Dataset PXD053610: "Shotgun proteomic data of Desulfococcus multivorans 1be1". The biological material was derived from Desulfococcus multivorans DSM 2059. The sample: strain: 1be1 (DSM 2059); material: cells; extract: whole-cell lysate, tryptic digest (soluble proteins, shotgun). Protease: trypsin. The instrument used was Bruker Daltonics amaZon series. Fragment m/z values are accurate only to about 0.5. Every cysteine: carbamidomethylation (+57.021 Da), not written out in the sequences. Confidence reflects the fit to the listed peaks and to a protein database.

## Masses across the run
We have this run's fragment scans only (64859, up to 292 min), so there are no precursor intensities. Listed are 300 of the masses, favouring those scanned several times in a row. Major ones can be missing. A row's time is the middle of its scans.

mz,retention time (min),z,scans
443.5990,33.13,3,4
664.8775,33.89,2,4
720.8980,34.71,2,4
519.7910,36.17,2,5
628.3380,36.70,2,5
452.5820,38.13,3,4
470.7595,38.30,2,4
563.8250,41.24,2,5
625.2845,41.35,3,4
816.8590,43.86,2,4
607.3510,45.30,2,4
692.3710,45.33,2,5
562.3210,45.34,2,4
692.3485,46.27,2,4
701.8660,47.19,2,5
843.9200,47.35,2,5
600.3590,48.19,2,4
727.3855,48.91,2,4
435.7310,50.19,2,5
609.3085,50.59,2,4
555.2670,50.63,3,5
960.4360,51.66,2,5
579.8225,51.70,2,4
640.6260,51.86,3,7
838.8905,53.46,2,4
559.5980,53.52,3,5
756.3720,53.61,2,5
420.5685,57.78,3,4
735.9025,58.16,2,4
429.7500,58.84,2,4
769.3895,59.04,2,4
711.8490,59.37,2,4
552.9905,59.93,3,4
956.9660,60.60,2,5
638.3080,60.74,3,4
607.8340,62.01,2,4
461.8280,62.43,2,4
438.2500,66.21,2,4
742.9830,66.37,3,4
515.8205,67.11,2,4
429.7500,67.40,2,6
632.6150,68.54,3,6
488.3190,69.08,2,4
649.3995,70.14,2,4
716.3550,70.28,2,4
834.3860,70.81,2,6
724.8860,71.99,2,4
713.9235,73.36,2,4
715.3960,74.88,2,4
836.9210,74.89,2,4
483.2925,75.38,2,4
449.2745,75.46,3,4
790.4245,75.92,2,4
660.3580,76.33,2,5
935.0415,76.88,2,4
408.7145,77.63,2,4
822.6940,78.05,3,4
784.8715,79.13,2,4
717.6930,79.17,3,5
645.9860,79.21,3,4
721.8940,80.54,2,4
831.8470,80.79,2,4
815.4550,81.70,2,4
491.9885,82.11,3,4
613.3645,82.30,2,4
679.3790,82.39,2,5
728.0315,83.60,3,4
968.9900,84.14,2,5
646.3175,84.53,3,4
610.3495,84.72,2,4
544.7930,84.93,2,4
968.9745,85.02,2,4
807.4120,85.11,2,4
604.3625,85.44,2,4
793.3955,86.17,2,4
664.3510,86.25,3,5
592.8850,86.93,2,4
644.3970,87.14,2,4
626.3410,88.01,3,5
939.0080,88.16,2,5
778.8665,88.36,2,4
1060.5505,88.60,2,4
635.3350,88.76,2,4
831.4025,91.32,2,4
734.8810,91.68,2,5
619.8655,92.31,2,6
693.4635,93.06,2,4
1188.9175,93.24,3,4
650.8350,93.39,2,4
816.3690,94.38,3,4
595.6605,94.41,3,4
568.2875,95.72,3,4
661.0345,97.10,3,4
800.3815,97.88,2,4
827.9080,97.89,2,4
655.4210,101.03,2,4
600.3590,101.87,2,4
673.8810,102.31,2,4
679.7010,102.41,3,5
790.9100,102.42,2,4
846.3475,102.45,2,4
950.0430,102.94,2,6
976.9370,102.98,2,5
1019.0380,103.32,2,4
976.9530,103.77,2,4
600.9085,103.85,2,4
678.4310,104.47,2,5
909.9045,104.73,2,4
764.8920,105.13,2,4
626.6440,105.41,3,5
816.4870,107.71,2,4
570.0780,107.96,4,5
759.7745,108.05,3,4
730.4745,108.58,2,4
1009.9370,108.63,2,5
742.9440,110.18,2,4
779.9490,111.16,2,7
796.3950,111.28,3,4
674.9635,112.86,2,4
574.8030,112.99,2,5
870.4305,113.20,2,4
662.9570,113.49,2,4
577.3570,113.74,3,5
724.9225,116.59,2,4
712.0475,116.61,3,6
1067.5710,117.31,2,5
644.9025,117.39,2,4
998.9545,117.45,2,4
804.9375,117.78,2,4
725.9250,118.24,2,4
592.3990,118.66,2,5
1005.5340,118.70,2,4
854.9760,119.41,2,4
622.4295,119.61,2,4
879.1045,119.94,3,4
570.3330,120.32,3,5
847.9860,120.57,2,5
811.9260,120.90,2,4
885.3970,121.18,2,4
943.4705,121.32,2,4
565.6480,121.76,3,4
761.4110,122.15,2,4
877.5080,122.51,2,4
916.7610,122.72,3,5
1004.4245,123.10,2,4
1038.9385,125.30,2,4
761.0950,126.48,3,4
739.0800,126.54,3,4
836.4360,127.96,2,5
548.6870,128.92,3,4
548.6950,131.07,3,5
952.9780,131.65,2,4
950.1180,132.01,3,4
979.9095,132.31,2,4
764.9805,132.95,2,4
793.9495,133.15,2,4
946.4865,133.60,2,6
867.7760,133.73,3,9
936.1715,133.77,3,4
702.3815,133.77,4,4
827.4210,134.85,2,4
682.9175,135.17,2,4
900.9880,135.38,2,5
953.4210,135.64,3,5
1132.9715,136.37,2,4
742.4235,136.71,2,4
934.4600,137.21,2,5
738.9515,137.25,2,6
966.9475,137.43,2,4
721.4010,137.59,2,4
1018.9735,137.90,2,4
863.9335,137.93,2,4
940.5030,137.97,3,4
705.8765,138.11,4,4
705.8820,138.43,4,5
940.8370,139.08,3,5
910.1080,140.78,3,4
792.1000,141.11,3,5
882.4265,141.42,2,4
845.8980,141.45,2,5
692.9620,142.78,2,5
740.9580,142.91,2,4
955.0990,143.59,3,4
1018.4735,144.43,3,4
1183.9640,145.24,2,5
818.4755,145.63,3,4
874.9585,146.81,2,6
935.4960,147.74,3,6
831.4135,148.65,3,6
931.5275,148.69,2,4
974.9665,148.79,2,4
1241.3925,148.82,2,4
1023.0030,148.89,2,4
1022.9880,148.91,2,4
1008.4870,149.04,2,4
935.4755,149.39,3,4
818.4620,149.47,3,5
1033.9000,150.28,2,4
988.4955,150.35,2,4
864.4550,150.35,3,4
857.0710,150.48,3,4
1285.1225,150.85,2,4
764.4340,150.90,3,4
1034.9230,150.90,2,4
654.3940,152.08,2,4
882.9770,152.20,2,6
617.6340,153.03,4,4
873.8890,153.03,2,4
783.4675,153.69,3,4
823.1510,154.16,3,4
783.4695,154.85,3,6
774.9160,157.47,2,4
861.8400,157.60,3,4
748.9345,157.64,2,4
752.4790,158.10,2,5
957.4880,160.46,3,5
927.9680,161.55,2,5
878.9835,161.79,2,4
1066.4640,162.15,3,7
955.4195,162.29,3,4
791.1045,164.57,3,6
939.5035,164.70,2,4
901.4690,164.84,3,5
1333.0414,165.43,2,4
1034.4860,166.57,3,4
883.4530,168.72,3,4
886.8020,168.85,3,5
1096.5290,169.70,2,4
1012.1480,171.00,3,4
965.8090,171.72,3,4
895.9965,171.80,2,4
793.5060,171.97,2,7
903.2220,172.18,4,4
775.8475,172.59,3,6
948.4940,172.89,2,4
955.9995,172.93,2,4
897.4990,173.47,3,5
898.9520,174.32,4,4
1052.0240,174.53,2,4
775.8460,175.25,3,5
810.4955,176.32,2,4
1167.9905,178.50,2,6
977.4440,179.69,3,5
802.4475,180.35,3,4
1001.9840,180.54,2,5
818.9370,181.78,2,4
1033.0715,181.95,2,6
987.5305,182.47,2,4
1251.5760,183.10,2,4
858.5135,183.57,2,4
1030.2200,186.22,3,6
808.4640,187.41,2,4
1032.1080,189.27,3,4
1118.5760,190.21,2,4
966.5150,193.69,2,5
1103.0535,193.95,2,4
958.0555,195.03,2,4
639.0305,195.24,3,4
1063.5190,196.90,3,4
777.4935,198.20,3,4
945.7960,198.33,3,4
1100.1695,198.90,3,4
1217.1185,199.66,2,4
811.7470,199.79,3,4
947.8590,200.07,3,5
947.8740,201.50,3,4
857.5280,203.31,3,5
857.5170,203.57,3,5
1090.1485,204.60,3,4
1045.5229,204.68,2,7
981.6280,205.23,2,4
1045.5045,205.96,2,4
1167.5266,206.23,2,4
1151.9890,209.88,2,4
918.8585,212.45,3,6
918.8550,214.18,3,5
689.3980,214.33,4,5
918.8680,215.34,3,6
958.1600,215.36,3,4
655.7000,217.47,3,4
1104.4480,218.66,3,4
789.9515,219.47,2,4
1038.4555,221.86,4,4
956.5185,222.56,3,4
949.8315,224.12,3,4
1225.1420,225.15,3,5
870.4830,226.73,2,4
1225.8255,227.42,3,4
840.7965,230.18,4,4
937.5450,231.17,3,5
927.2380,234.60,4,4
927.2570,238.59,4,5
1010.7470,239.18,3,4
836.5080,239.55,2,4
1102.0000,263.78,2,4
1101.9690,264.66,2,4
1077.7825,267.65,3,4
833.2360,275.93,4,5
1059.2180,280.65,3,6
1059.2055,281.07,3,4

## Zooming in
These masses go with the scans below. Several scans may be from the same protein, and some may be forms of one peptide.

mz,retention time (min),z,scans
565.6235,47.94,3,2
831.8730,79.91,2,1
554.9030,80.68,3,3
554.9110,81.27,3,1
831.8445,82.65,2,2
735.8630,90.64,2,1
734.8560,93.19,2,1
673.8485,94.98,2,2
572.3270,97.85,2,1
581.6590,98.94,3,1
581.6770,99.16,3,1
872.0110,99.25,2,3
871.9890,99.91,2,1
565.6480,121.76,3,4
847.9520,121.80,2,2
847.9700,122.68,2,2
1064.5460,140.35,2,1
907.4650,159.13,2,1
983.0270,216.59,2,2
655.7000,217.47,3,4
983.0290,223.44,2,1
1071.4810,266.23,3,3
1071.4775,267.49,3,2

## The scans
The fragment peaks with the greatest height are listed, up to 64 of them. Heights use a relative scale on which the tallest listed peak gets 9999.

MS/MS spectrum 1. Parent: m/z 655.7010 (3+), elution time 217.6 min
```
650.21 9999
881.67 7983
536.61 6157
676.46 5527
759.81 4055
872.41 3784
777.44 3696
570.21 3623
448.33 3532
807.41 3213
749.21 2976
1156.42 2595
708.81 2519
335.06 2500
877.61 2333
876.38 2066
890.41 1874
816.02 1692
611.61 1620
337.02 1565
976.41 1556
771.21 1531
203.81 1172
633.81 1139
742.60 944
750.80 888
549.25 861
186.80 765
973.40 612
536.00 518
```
Assigned peaks: y2 203.81 | y3 335.06 | y4 448.33 | b10-H2O^2 536.00 | y5 549.25 | y12^2 676.46 | b13^2 708.81 | b14-H2O^2 or b14-NH3^2 750.80 | b14^2 759.81 | b15^2 816.02 | b16-H2O^2 or b8-NH3 872.41 | y8 876.38 | b16^2 881.67 | y16^2 890.41 | b9-NH3 973.40
Peptide call: VSNEALQFTVDVLTLMGK
Estimated confidence: probable, 90%
Competing matches: none in contention

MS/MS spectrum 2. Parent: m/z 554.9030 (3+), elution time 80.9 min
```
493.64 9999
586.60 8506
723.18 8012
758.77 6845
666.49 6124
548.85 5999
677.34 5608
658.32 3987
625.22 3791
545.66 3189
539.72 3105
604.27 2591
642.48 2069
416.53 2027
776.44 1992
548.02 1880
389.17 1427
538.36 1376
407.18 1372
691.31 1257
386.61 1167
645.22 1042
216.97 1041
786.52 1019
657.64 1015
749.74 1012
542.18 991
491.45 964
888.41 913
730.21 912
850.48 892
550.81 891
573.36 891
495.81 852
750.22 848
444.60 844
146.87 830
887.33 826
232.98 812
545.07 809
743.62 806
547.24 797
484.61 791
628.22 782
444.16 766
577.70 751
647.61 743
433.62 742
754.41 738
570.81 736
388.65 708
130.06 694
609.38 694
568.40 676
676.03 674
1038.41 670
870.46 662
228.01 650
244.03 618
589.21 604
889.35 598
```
Assigned peaks: y1-NH3 130.06 | b7^2 386.61 | y7^2 389.17 | b8^2 444.60 | b9-H2O^2 484.61 | y4 491.45 | b9^2 493.64 | b10-H2O^2 542.18 | prec-H2O^3 548.85 | y10-H2O^2 568.40 | b11^2 586.60 | b6 625.22 | b12^2 666.49 | y6 677.34 | b13^2 723.18 | b14-H2O^2 749.74 | b14^2 758.77 | y7 776.44 | b8 887.33 | y9 1038.41
Peptide call: HADDADFDVDACLAK
Estimated confidence: secure, 99%
Competing matches: none in contention

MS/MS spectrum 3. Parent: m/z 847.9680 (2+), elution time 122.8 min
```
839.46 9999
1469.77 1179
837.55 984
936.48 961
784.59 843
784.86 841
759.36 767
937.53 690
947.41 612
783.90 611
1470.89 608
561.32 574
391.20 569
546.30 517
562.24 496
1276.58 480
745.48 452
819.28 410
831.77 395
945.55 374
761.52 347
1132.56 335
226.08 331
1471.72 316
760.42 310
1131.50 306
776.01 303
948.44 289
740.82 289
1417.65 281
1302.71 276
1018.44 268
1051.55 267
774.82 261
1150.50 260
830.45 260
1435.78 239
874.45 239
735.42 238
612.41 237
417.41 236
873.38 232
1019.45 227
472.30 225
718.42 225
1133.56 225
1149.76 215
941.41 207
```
Assigned peaks: b2 226.08 | b4 472.30 | y4 546.30 | y11^2 612.41 | y13^2 735.42 | b7 759.36 | b7 M+1 760.42 | y14^2 783.90 | a8 830.45 | y7 837.55 | y8 936.48 | y8 M+1 937.53 | b9 945.55 | y9 1051.55 | b11-H2O 1131.50 | b11-NH3 1132.56 | b11-NH3 M+1 1133.56 | b13-NH3 1417.65 | y13 1469.77 | y13 M+1 1470.89
Peptide call: KPFVATDVSGFWVNK
Estimated confidence: secure, 99%
Competing matches: none in contention

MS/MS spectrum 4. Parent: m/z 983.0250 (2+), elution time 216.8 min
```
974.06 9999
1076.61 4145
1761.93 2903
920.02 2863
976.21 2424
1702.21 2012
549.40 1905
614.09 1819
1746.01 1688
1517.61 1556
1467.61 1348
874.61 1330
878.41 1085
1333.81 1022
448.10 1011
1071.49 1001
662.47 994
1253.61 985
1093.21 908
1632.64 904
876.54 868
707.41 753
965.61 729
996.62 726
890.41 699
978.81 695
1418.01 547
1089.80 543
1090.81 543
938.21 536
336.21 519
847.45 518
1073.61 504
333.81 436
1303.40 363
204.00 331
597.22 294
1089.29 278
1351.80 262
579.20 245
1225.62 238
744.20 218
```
The same neutral mass as scan 1, at another charge. Shared peaks include that scan's y2, y4, y5, y8 and y16^2.
Assigned peaks: y2 204.00 | y4 448.10 | y5 549.40 | b6-NH3 597.22 | b6 614.09 | y6 662.47 | y8 876.54 | y16^2 890.41 | prec-H2O^2 974.06 | b10-H2O 1071.49 | y10 1076.61 | b10 1089.80 | y12-H2O 1333.81 | y12 1351.80 | b14 1517.61 | b16 1761.93
Peptide call: VSNEALQFTVDVLTLMGK
Estimated confidence: probable, 90%
Competing matches: none in contention

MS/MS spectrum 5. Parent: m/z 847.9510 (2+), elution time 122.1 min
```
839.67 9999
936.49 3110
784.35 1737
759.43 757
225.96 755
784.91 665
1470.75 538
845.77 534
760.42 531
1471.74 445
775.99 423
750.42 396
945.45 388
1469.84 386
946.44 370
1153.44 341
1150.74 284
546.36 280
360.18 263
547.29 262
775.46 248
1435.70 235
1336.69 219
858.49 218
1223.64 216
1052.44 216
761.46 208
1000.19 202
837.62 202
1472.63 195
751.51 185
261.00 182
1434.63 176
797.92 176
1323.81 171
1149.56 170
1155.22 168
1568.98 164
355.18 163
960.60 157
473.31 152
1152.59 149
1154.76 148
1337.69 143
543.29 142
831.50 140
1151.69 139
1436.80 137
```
The same precursor as scan 3. The peaks in common include scan 3's b7, b9, y4, y8, y13 and y14^2.
Assigned peaks: y3 360.18 | y4 546.36 | y6 750.42 | y6 M+1 751.51 | b7 759.43 | y14^2 784.35 | b8 858.49 | y8 936.49 | b9 945.45 | b11 1149.56 | y11 1223.64 | y13 1469.84
Peptide call: KPFVATDVSGFWVNK
Estimated confidence: secure, 99%
Competing matches: none in contention

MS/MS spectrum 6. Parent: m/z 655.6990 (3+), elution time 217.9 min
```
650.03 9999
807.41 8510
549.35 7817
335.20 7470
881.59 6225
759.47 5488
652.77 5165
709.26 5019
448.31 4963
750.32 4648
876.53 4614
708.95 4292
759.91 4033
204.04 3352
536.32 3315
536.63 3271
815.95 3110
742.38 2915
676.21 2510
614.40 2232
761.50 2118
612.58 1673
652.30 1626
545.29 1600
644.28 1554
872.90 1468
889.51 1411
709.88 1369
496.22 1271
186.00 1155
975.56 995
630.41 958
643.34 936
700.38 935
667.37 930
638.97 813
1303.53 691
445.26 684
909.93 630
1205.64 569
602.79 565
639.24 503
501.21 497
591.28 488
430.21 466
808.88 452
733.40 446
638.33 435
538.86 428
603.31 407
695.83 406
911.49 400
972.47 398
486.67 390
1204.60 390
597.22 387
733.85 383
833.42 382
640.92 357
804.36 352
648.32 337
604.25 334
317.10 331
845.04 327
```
The same precursor as scan 1 and at about the same time. The peaks in common include scan 1's b15^2, b16^2, y2, y3, y4, y5, y8 and y12^2.
Assigned peaks: y2 204.04 | y3 335.20 | b4 430.21 | y4 448.31 | b9^2 496.22 | b5 501.21 | b10-H2O^2 536.32 | y10^2 538.86 | b10^2 545.29 | y5 549.35 | b11^2 602.79 | y11^2 612.58 | b6 614.40 | b12-H2O^2 643.34 | prec-H2O^3 650.03 | b12^2 652.77 | y12-H2O^2 667.37 | y12^2 676.21 | b13^2 709.26 | b7 742.38 | b14^2 759.47 | y7 761.50 | b15^2 815.95 | y8 876.53 | b16^2 881.59 | b8 889.51 | b17^2 909.93 | b9-H2O 972.47 | y9 975.56 | b11 1204.60
Peptide call: VSNEALQFTVDVLTLMGK
Estimated confidence: secure, 99%
Competing matches: none in contention

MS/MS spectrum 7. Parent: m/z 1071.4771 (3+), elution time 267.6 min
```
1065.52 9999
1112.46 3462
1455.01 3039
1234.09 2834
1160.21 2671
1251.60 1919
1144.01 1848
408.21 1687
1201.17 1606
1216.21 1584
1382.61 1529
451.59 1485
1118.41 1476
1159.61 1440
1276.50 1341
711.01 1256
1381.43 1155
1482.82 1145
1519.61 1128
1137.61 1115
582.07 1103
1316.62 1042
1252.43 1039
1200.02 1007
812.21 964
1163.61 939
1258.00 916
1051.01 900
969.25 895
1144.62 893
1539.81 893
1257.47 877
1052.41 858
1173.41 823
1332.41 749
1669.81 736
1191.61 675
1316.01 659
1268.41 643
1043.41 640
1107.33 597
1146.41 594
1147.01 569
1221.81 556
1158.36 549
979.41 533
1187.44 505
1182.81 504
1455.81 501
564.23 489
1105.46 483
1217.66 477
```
Assigned peaks: y4-H2O 564.23 | y4 582.07 | y5 711.01 | y6 812.21 | b18^2 969.25 | y8-H2O 979.41 | b19^2 1051.01 | prec-H2O^3 1065.52 | b10 1105.46 | y9 1112.46 | b21^2 1144.01 | b22^2 1201.17 | b23^2 1251.60 | y10-H2O 1257.47 | b24^2 1316.01 | y11 1332.41 | b25^2 1381.43 | b26^2 1455.01 | b27^2 1519.61
Peptide call: MGADWVANFLETGFEVIGYDANTEMFER
Estimated confidence: probable, 90%
Competing matches: none in contention

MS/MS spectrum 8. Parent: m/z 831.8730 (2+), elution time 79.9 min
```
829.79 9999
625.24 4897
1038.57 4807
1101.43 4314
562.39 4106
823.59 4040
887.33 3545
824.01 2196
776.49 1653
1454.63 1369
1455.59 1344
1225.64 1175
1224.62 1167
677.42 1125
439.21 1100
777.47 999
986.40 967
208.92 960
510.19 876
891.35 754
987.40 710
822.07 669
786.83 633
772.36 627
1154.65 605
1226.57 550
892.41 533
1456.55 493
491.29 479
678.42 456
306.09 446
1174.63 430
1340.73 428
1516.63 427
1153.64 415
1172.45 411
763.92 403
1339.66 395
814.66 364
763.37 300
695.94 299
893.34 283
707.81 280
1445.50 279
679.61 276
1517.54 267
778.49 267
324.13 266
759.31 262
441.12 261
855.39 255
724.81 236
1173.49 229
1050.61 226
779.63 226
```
Same neutral mass as scan 2, at another charge. Recurring here: scan 2's b6, b8, y4, y6, y7 and y9.
Assigned peaks: b3-H2O 306.09 | b3 324.13 | b4 439.21 | y4 491.29 | b5 510.19 | y5 562.39 | b6 625.24 | y6 677.42 | y6 M+1 678.42 | y14^2 763.37 | b7 772.36 | y7 776.49 | y7 M+1 777.47 | b8 887.33 | y8 891.35 | y8 M+1 892.41 | b9 986.40 | b9 M+1 987.40 | y9 1038.57 | b10 1101.43 | y10 1153.64 | b11 1172.45 | b11 M+1 1173.49 | y11 1224.62 | y12 1339.66 | b13 1445.50 | y13 1454.63 | y13 M+1 1455.59 | b14 1516.63 | b14 M+1 1517.54
Peptide call: HADDADFDVDACLAK
Estimated confidence: secure, 99%
Competing matches: none in contention

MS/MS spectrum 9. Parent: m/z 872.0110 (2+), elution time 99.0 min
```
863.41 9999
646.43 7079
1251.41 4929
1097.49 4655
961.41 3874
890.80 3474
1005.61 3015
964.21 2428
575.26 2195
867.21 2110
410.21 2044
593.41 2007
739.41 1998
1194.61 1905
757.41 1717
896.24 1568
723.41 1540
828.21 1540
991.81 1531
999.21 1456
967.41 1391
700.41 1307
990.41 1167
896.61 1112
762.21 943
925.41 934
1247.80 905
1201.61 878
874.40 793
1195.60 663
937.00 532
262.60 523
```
Assigned peaks: y5 575.26 | b6-NH3 593.41 | y6 646.43 | prec-H2O^2 863.41 | y8 890.80 | y9 1005.61 | b10 1097.49 | y11 1247.80
Peptide call: VIVAINKDEDAPIFAK
Estimated confidence: probable, 90%
Competing matches: none in contention

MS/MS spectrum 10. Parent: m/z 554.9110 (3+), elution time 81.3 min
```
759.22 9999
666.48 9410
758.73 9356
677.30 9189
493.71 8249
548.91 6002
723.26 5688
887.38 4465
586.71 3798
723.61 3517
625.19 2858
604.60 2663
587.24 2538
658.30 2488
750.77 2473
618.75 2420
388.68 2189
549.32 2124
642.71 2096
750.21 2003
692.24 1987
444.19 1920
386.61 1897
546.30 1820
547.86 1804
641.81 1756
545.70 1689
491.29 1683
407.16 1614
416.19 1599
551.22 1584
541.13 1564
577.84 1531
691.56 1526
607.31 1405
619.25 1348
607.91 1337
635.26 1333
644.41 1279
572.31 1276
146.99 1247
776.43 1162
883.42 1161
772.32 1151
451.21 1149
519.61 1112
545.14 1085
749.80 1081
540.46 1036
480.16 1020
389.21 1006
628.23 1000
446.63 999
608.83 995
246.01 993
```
The same neutral mass as scan 8, in a different charge state. Recurring here: that scan's b6, b7, b8, y4, y6 and y7.
Assigned peaks: y1 146.99 | b7^2 386.61 | y7^2 388.68 | b8^2 444.19 | y4 491.29 | b9^2 493.71 | y9^2 519.61 | prec-H2O^3 548.91 | b10^2 551.22 | b11^2 586.71 | b6 625.19 | b12^2 666.48 | y6 677.30 | b13^2 723.26 | b14^2 759.22 | b7 772.32 | y7 776.43 | b8 887.38
Peptide call: HADDADFDVDACLAK
Estimated confidence: secure, 99%
Competing matches: none in contention

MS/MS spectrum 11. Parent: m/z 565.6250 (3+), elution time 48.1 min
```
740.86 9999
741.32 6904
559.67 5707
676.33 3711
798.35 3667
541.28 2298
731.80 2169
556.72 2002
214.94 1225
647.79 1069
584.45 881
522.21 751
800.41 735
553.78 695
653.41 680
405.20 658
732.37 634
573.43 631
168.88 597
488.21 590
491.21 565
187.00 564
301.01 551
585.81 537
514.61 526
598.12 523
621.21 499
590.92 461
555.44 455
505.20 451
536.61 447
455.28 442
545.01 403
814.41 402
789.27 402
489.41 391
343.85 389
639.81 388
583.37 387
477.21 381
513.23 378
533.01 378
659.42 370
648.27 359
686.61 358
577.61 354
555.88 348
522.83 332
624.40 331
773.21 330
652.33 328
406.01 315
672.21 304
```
Assigned peaks: b2 214.94 | y8^2 455.28 | y10^2 541.28 | prec-H2O^3 559.67 | y11^2 590.92 | y12^2 647.79 | y6 652.33 | y13^2 676.33 | y14-H2O^2 731.80 | y14^2 740.86 | y15^2 798.35
Peptide call: VDEGNVTATRPMYGGK
Estimated confidence: secure, 99%
Competing matches: none in contention

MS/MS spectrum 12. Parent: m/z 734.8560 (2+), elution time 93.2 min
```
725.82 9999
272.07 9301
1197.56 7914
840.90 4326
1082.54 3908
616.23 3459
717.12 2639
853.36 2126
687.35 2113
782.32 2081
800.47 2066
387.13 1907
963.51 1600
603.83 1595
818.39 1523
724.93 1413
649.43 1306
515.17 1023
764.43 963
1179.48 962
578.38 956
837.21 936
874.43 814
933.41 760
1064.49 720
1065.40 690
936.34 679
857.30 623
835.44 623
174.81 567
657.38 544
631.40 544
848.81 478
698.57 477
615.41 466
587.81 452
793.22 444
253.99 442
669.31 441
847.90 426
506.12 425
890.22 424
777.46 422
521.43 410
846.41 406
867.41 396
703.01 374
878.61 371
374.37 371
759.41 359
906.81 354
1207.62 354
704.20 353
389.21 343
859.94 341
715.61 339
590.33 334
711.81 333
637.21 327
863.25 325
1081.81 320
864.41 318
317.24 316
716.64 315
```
Assigned peaks: y2 272.07 | y3 387.13 | b5 506.12 | y4 515.17 | y5 616.23 | y6 687.35 | prec-H2O^2 725.82 | b7-H2O 764.43 | b7 782.32 | y7 800.47 | b8-H2O 835.44 | b8 853.36 | b9-H2O 936.34 | y8 963.51 | b10-H2O 1064.49 | b10 1082.54 | b11-H2O 1179.48 | b11 1197.56
Peptide call: VGMSMYLATQDPR
Estimated confidence: secure, 99%
Competing matches: none in contention

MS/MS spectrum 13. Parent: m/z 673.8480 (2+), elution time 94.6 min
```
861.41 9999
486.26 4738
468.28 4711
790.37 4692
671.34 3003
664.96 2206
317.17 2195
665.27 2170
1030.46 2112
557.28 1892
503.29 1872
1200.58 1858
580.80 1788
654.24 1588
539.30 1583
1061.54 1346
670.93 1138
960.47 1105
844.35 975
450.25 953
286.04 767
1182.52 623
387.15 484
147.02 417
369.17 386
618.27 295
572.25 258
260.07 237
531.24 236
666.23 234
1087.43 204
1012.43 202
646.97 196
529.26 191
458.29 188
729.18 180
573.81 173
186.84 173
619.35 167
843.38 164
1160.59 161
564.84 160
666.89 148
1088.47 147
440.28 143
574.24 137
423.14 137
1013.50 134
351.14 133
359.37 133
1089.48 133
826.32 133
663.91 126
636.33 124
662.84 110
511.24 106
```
Assigned peaks: y1 147.02 | y2 260.07 | b3 286.04 | y3 317.17 | b4-H2O 369.17 | b4 387.15 | b5-H2O 468.28 | b5 486.26 | y4 503.29 | y10^2 531.24 | b6-H2O 539.30 | b6 557.28 | y11^2 580.80 | y5 618.27 | b7-H2O 654.24 | prec-H2O^2 664.96 | y7 790.37 | b9 844.35 | y8 861.41 | y9 960.47 | b10-H2O 1012.43 | b10-H2O M+1 1013.50 | b10 1030.46 | y10 1061.54 | b11 1087.43 | b11 M+1 1088.47 | b12-H2O 1182.52 | b12 1200.58
Peptide call: GEVTVADGDWGLK
Estimated confidence: secure, 99%
Competing matches: none in contention

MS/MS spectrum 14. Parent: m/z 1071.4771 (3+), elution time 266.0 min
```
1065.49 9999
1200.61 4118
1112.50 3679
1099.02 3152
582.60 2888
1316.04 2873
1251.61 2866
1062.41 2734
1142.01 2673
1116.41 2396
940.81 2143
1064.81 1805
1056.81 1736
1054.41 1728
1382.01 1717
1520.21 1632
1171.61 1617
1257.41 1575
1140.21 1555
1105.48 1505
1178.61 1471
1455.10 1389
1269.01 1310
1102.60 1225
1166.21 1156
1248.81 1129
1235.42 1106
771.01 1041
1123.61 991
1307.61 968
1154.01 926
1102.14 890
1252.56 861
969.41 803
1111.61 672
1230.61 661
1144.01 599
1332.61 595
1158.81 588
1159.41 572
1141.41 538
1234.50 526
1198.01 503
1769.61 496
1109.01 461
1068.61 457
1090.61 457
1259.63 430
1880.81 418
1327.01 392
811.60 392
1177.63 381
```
The same precursor as scan 7, but 2 min earlier. The peaks in common include scan 7's b10, b18^2, b21^2, b23^2, b24^2, b26^2, y9 and y11.
Assigned peaks: b17^2 940.81 | b18^2 969.41 | y18^2 1054.41 | prec-H2O^3 1065.49 | y19-H2O^2 1102.14 | b10 1105.48 | y9 1112.50 | b21^2 1144.01 | b22^2 1200.61 | b11 1234.50 | b23^2 1251.61 | y10-H2O 1257.41 | b24^2 1316.04 | y23^2 1327.01 | y11 1332.61 | b25^2 1382.01 | b26^2 1455.10 | b17 1880.81
Peptide call: MGADWVANFLETGFEVIGYDANTEMFER
Estimated confidence: uncertain, 60%
Competing matches: none in contention

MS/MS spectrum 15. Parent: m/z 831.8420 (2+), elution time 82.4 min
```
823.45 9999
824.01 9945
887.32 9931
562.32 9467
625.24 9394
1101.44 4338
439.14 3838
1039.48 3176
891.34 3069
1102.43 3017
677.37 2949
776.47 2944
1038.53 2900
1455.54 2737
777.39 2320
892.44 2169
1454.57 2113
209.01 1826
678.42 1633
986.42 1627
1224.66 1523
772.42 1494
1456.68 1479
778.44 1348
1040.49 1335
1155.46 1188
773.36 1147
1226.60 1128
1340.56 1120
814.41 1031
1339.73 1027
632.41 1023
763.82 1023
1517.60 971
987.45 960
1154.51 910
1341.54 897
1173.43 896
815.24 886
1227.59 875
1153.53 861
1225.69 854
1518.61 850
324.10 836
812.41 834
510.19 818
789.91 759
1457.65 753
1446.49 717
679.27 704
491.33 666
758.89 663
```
Same neutral mass as scan 2, at another charge. Recurring here: that scan's b6, b8, b14^2, y4, y6, y7 and y9.
Assigned peaks: b2 209.01 | b3 324.10 | b4 439.14 | y4 491.33 | b5 510.19 | y5 562.32 | b6 625.24 | y6 677.37 | y6 M+1 678.42 | b14^2 758.89 | y14^2 763.82 | b7 772.42 | y7 776.47 | b8 887.32 | y8 891.34 | y8 M+1 892.44 | b9 986.42 | b9 M+1 987.45 | y9 1038.53 | b10 1101.44 | b10 M+1 1102.43 | y10 1153.53 | b11-H2O 1154.51 | y11 1224.66 | y11 M+1 1225.69 | y12 1339.73 | y13 1454.57
Peptide call: HADDADFDVDACLAK
Estimated confidence: secure, 99%
Competing matches: none in contention

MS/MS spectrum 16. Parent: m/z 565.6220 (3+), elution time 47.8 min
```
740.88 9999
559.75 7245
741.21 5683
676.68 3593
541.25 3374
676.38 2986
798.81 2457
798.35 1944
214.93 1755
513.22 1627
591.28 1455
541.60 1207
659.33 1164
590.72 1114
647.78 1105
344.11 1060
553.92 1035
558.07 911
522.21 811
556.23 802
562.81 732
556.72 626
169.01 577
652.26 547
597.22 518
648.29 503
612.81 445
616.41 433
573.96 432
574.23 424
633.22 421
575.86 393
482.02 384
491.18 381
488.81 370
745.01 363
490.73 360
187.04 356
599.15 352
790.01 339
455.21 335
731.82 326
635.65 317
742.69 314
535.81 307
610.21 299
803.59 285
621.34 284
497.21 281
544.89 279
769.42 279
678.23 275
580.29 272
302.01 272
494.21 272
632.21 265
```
The same precursor as scan 11 and at about the same time. Recurring here: scan 11's y6, y8^2, y10^2, y11^2, y12^2, y13^2, y14^2 and y15^2.
Assigned peaks: b2 214.93 | b3 344.11 | y8^2 455.21 | y9^2 490.73 | b5-H2O 497.21 | b10-H2O^2 513.22 | b10^2 522.21 | y10^2 541.25 | prec-H2O^3 559.75 | y11^2 591.28 | b6-NH3 597.22 | y12^2 647.78 | y6 652.26 | y13^2 676.68 | y14^2 740.88 | y15^2 798.81
Peptide call: VDEGNVTATRPMYGGK
Estimated confidence: secure, 99%
Competing matches: none in contention

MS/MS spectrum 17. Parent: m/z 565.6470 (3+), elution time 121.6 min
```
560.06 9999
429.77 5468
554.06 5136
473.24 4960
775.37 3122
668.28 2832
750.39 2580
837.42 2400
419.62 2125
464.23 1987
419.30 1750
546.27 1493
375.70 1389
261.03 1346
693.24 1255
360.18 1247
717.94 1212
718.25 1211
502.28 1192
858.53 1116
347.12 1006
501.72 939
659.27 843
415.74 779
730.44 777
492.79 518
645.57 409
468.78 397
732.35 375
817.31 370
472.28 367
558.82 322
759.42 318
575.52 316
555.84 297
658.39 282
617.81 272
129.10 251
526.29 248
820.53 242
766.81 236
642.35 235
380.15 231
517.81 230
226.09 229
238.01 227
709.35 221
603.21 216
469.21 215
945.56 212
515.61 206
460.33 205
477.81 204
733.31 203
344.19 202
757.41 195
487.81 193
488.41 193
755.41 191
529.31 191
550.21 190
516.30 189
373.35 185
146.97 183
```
Same neutral mass as scan 3, in a different charge state. Shared peaks include scan 3's b2, b4, b7, b9, y4 and y7.
Assigned peaks: y1-H2O 129.10 | b2 226.09 | y2 261.03 | y5^2 347.12 | y3 360.18 | y6^2 375.70 | b7^2 380.15 | y7^2 419.62 | b8^2 429.77 | b9-H2O^2 464.23 | y8^2 468.78 | b4 472.28 | b9^2 473.24 | b10^2 501.72 | y4 546.27 | b11^2 575.52 | b12-H2O^2 659.27 | b12^2 668.28 | y5 693.24 | b13^2 717.94 | y6-H2O 732.35 | y6 750.39 | b7 759.42 | b14^2 775.37 | y7 837.42 | b8 858.53 | b9 945.56
Peptide call: KPFVATDVSGFWVNK
Estimated confidence: secure, 99%
Competing matches: none in contention

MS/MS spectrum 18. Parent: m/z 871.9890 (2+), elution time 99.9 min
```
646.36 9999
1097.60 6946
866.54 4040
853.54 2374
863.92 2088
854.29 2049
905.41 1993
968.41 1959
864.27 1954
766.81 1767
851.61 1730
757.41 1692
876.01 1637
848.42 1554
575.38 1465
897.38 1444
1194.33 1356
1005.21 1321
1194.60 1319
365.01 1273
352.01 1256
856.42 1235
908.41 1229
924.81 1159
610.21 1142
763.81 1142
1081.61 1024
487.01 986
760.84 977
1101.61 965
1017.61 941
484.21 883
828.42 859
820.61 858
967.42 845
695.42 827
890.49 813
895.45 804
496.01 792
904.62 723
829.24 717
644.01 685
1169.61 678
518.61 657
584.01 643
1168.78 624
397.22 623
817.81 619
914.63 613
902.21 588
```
Same precursor as scan 9. Recurring here: that scan's b10, y5, y6 and y8.
Assigned peaks: y5 575.38 | y6 646.36 | b8 853.54 | y8 890.49 | b10 1097.60 | b11 1168.78
Peptide call: VIVAINKDEDAPIFAK
Estimated confidence: secure, 99%
Competing matches: none in contention

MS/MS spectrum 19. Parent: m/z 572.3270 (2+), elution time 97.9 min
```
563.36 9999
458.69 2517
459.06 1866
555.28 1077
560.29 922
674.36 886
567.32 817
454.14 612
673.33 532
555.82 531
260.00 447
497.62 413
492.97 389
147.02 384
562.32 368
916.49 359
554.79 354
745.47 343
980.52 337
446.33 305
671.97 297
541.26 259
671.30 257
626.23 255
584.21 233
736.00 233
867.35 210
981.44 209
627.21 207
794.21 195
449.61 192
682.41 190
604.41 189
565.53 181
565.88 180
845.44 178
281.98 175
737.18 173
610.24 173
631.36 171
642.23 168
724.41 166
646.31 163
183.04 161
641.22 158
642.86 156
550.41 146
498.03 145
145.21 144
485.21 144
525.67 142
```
Assigned peaks: y1 147.02 | y2 260.00 | y3 446.33 | b5-NH3 454.14 | y8^2 458.69 | y4 560.29 | prec-H2O^2 563.36 | b6-NH3 567.32 | b6 584.21 | y5 673.33 | b8-NH3 867.35 | y8 916.49 | b9-NH3 980.52 | b9-NH3 M+1 981.44
Peptide call: QVAGDLNWLK
Estimated confidence: probable, 95%
Competing matches: none in contention

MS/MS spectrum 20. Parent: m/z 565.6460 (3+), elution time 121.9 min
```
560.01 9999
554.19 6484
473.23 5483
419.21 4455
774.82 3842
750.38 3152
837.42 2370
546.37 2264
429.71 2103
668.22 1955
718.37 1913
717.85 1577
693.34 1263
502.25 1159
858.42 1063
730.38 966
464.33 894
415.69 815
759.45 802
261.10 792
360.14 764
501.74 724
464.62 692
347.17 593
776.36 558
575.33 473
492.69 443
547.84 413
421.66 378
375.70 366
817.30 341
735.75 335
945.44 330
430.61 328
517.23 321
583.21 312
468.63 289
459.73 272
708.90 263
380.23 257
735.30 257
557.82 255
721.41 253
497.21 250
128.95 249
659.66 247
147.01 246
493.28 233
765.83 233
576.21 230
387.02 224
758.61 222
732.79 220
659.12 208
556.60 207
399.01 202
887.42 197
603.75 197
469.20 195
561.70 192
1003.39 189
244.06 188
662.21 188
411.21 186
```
Same precursor as scan 17 and at about the same time. Shared peaks include that scan's y3, y4, y5, y5^2, y6, y6^2, y7 and y7^2.
Assigned peaks: y1 147.01 | y2 261.10 | y5^2 347.17 | y3 360.14 | y6^2 375.70 | b7^2 380.23 | y7^2 419.21 | b8^2 429.71 | b9-H2O^2 464.33 | b9^2 473.23 | b10^2 502.25 | y4 546.37 | prec-H2O^3 560.01 | b11^2 575.33 | b12^2 668.22 | y5 693.34 | b13-H2O^2 708.90 | b13^2 718.37 | y13^2 735.30 | y6 750.38 | b7 759.45 | b14^2 774.82 | y7 837.42 | b8 858.42 | b9 945.44
Peptide call: KPFVATDVSGFWVNK
Estimated confidence: secure, 99%
Competing matches: none in contention

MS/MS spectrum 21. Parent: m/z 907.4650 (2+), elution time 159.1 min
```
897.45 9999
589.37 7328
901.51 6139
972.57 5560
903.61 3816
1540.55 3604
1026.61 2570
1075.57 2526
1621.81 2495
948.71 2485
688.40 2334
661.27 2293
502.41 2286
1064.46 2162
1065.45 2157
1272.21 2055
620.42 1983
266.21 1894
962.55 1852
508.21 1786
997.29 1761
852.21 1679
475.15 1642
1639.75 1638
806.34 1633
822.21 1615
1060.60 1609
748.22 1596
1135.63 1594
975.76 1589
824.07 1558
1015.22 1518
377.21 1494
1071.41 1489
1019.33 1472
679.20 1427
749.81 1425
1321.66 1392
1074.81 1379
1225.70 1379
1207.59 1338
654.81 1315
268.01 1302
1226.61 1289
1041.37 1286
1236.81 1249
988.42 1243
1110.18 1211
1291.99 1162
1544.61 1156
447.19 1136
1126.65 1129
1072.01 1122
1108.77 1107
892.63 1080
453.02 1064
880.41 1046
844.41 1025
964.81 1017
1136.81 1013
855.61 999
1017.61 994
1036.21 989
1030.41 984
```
Assigned peaks: b4-H2O 475.15 | y4 502.41 | y5 589.37 | b6-H2O 661.27 | b6 679.20 | y6 688.40 | y8 901.51 | y9 972.57 | b10 1126.65 | y10 1135.63 | y10 M+1 1136.81 | b11-H2O 1207.59 | b11 1225.70 | b11 M+1 1226.61 | y12 1321.66 | b14 1540.55 | b15-H2O 1621.81 | b15 1639.75
Peptide call: EYTVDAYANVVSDLVR
Estimated confidence: secure, 99%
Competing matches: none in contention

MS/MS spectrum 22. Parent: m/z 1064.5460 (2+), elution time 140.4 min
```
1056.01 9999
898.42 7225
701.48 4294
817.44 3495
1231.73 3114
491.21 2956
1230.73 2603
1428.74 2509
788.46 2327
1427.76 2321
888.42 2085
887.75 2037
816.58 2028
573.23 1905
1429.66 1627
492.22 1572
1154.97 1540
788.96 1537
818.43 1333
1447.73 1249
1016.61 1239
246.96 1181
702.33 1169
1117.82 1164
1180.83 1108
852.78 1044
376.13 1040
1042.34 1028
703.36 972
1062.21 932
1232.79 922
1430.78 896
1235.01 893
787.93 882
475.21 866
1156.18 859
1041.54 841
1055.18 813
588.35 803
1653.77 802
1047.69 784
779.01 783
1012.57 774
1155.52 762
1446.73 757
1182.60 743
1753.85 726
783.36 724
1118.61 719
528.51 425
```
Assigned peaks: y4 376.13 | y5 475.21 | y6 588.35 | y7 701.48 | y7 M+1 702.33 | y15-H2O^2 779.01 | b7 783.36 | y15^2 787.93 | y8 816.58 | y16^2 852.78 | y9 or y17^2 887.75 | b8 898.42 | y10 1016.61 | prec-H2O^2 1056.01 | y11 1117.82 | y12 1230.73 | b13 1427.76 | y14-H2O 1428.74 | y14-H2O M+1 1429.66 | y14 1446.73 | b15 1653.77
Peptide call: [-17.0265]-QLEAEKTDLTEADIIVSGGR
Estimated confidence: secure, 99%
Competing matches: none in contention

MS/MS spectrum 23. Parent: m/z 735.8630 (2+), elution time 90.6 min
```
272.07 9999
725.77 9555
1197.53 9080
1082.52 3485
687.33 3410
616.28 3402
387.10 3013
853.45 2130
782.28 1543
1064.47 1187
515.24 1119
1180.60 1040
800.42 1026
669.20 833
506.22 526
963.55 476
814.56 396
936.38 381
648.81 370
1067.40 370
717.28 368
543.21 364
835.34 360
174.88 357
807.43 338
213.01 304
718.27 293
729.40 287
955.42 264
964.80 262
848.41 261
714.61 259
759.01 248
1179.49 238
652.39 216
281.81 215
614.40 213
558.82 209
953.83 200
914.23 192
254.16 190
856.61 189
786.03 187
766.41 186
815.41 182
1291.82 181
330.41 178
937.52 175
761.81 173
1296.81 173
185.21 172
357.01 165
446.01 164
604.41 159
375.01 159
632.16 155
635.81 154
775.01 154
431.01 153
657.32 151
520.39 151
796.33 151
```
Assigned peaks: y2 272.07 | y3 387.10 | b5 506.22 | y4 515.24 | y5 616.28 | b6 669.20 | y6 687.33 | prec-H2O^2 725.77 | b7 782.28 | y7 800.42 | b8-H2O 835.34 | b8 853.45 | b9-H2O 936.38 | b9-H2O M+1 937.52 | y8 963.55 | b10-H2O 1064.47 | b10 1082.52 | b11-H2O 1179.49 | b11-NH3 1180.60 | b11 1197.53
Peptide call: VGMSMYLATQDPR picked at isotope +2
Estimated confidence: secure, 99%
Competing matches: none in contention

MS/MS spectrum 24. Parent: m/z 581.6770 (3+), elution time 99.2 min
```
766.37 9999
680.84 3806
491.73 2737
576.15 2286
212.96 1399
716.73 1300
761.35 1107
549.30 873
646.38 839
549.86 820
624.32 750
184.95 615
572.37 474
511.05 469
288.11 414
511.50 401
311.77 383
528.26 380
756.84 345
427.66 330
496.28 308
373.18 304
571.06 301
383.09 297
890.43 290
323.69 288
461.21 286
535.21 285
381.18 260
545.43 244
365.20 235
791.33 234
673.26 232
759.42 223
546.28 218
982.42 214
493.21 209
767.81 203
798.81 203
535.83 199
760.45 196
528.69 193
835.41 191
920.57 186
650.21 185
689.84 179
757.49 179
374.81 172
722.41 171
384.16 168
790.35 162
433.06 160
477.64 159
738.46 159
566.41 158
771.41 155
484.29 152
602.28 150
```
Assigned peaks: b2 212.96 | y5^2 288.11 | y6^2 323.69 | y7^2 381.18 | b4 383.09 | y4-NH3 461.21 | b9^2 491.73 | b5 496.28 | b10^2 549.30 | y6 646.38 | y12^2 680.84 | y13^2 716.73 | b7 738.46 | y14-H2O^2 756.84 | y7 761.35 | y14^2 766.37 | b15^2 798.81 | y8 890.43 | b9 982.42
Peptide call: VIVAINKDEDAPIFAK
Estimated confidence: secure, 99%
Competing matches: none in contention

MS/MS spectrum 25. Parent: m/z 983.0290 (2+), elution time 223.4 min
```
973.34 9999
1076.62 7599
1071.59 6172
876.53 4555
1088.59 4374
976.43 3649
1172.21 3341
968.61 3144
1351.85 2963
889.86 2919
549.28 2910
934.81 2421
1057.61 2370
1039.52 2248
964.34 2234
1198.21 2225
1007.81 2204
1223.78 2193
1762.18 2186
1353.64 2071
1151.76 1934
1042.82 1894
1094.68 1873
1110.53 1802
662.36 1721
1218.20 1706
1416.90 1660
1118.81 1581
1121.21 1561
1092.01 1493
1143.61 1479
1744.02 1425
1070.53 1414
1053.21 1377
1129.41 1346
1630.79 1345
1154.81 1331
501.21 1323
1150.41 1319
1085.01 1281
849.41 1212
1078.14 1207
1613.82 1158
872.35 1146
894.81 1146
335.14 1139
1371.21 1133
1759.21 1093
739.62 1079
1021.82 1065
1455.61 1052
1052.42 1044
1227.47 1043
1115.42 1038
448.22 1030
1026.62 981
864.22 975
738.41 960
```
The same precursor as scan 4, but 7 min later. The peaks in common include that scan's y4, y5, y6, y8, y10 and y12.
Assigned peaks: y3 335.14 | y4 448.22 | b5 501.21 | y5 549.28 | y6 662.36 | b8-NH3 872.35 | y8 876.53 | b10-H2O 1071.59 | y10 1076.62 | y11 1223.78 | y12 1351.85 | b13 1416.90 | b15-NH3 1613.82 | b15 1630.79 | b16-H2O 1744.02
Peptide call: VSNEALQFTVDVLTLMGK
Estimated confidence: secure, 99%
Competing matches: none in contention

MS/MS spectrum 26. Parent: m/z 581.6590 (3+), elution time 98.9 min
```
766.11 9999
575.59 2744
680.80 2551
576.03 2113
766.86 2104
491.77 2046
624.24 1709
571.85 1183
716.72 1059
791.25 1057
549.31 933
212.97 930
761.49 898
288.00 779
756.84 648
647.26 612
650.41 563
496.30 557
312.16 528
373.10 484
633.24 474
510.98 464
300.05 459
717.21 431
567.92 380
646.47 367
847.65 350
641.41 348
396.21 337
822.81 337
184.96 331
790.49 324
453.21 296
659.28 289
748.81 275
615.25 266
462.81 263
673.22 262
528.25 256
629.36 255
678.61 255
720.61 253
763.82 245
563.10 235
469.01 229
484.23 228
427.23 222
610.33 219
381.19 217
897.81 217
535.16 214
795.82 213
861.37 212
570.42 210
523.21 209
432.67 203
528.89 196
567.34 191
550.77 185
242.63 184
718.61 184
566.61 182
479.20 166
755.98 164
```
Same precursor as scan 24 and at about the same time. Shared peaks include scan 24's b2, b5, b9^2, b10^2, y6, y7, y13^2 and y14^2.
Assigned peaks: b2 212.97 | b3 312.16 | b8^2 427.23 | b9^2 491.77 | b5 496.30 | b10^2 549.31 | b6 610.33 | y11^2 or b12-H2O^2 624.24 | y6 646.47 | y12^2 or b13-H2O^2 680.80 | y13^2 716.72 | y7 761.49 | y14^2 766.11
Peptide call: VIVAINKDEDAPIFAK
Estimated confidence: secure, 99%
Competing matches: none in contention

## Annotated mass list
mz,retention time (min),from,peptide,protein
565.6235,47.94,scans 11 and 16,VDEGNVTATRPMYGGK,Electron transfer flavoprotein subunit alpha (S7TXY0)
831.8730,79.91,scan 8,HADDADFDVDACLAK,3-hydroxyacyl-CoA dehydrogenase NAD-binding protein (S7T603)
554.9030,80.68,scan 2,HADDADFDVDACLAK,3-hydroxyacyl-CoA dehydrogenase NAD-binding protein (S7T603)
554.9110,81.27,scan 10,HADDADFDVDACLAK,3-hydroxyacyl-CoA dehydrogenase NAD-binding protein (S7T603)
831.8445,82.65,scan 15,HADDADFDVDACLAK,3-hydroxyacyl-CoA dehydrogenase NAD-binding protein (S7T603)
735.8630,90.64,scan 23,VGMSMYLATQDPR picked at isotope +2,3-hydroxyacyl-CoA dehydrogenase NAD-binding protein (S7T603)
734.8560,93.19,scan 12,VGMSMYLATQDPR,3-hydroxyacyl-CoA dehydrogenase NAD-binding protein (S7T603)
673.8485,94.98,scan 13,GEVTVADGDWGLK,3-hydroxyacyl-CoA dehydrogenase NAD-binding protein (S7T603)
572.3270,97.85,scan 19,QVAGDLNWLK,3-hydroxyacyl-CoA dehydrogenase NAD-binding protein (S7T603)
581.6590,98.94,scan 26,VIVAINKDEDAPIFAK,Electron transfer flavoprotein subunit alpha (S7TXY0)
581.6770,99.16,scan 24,VIVAINKDEDAPIFAK,Electron transfer flavoprotein subunit alpha (S7TXY0)
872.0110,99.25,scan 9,VIVAINKDEDAPIFAK,Electron transfer flavoprotein subunit alpha (S7TXY0)
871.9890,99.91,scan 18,VIVAINKDEDAPIFAK,Electron transfer flavoprotein subunit alpha (S7TXY0)
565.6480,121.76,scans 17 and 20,KPFVATDVSGFWVNK,3-hydroxyacyl-CoA dehydrogenase NAD-binding protein (S7T603)
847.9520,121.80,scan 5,KPFVATDVSGFWVNK,3-hydroxyacyl-CoA dehydrogenase NAD-binding protein (S7T603)
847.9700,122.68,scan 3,KPFVATDVSGFWVNK,3-hydroxyacyl-CoA dehydrogenase NAD-binding protein (S7T603)
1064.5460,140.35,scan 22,[-17.0265]-QLEAEKTDLTEADIIVSGGR,Electron transfer flavoprotein subunit alpha (S7TXY0)
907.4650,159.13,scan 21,EYTVDAYANVVSDLVR,Electron transfer flavoprotein subunit alpha (S7TXY0)
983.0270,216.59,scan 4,VSNEALQFTVDVLTLMGK,3-hydroxyacyl-CoA dehydrogenase NAD-binding protein (S7T603)
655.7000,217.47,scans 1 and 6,VSNEALQFTVDVLTLMGK,3-hydroxyacyl-CoA dehydrogenase NAD-binding protein (S7T603)
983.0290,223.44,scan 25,VSNEALQFTVDVLTLMGK,3-hydroxyacyl-CoA dehydrogenase NAD-binding protein (S7T603)
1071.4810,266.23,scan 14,MGADWVANFLETGFEVIGYDANTEMFER (uncertain),"3-hydroxyacyl-CoA dehydrogenase NAD-binding protein (S7T603), if the peptide is right"
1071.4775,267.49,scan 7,MGADWVANFLETGFEVIGYDANTEMFER,3-hydroxyacyl-CoA dehydrogenase NAD-binding protein (S7T603)

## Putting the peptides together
- Scans 1, 2, 3, 4, 5, 6, 7, 8, 10, 12, 13, 15, 17, 19, 20, 23 and 25: 7 peptides of 3-hydroxyacyl-CoA dehydrogenase NAD-binding protein (dsmv_3638, S7T603). These scans cover residues 17-44, 48-57, 61-75, 168-200, 216-228 and 252-264 of its 318 residues. Scan 14 may belong here too.
- Scans 9, 11, 16, 18, 21, 22, 24 and 26: 4 peptides of Electron transfer flavoprotein subunit alpha (dsmv_1911, S7TXY0). These scans cover residues 72-87, 126-141, 191-210 and 281-296 of its 323 residues.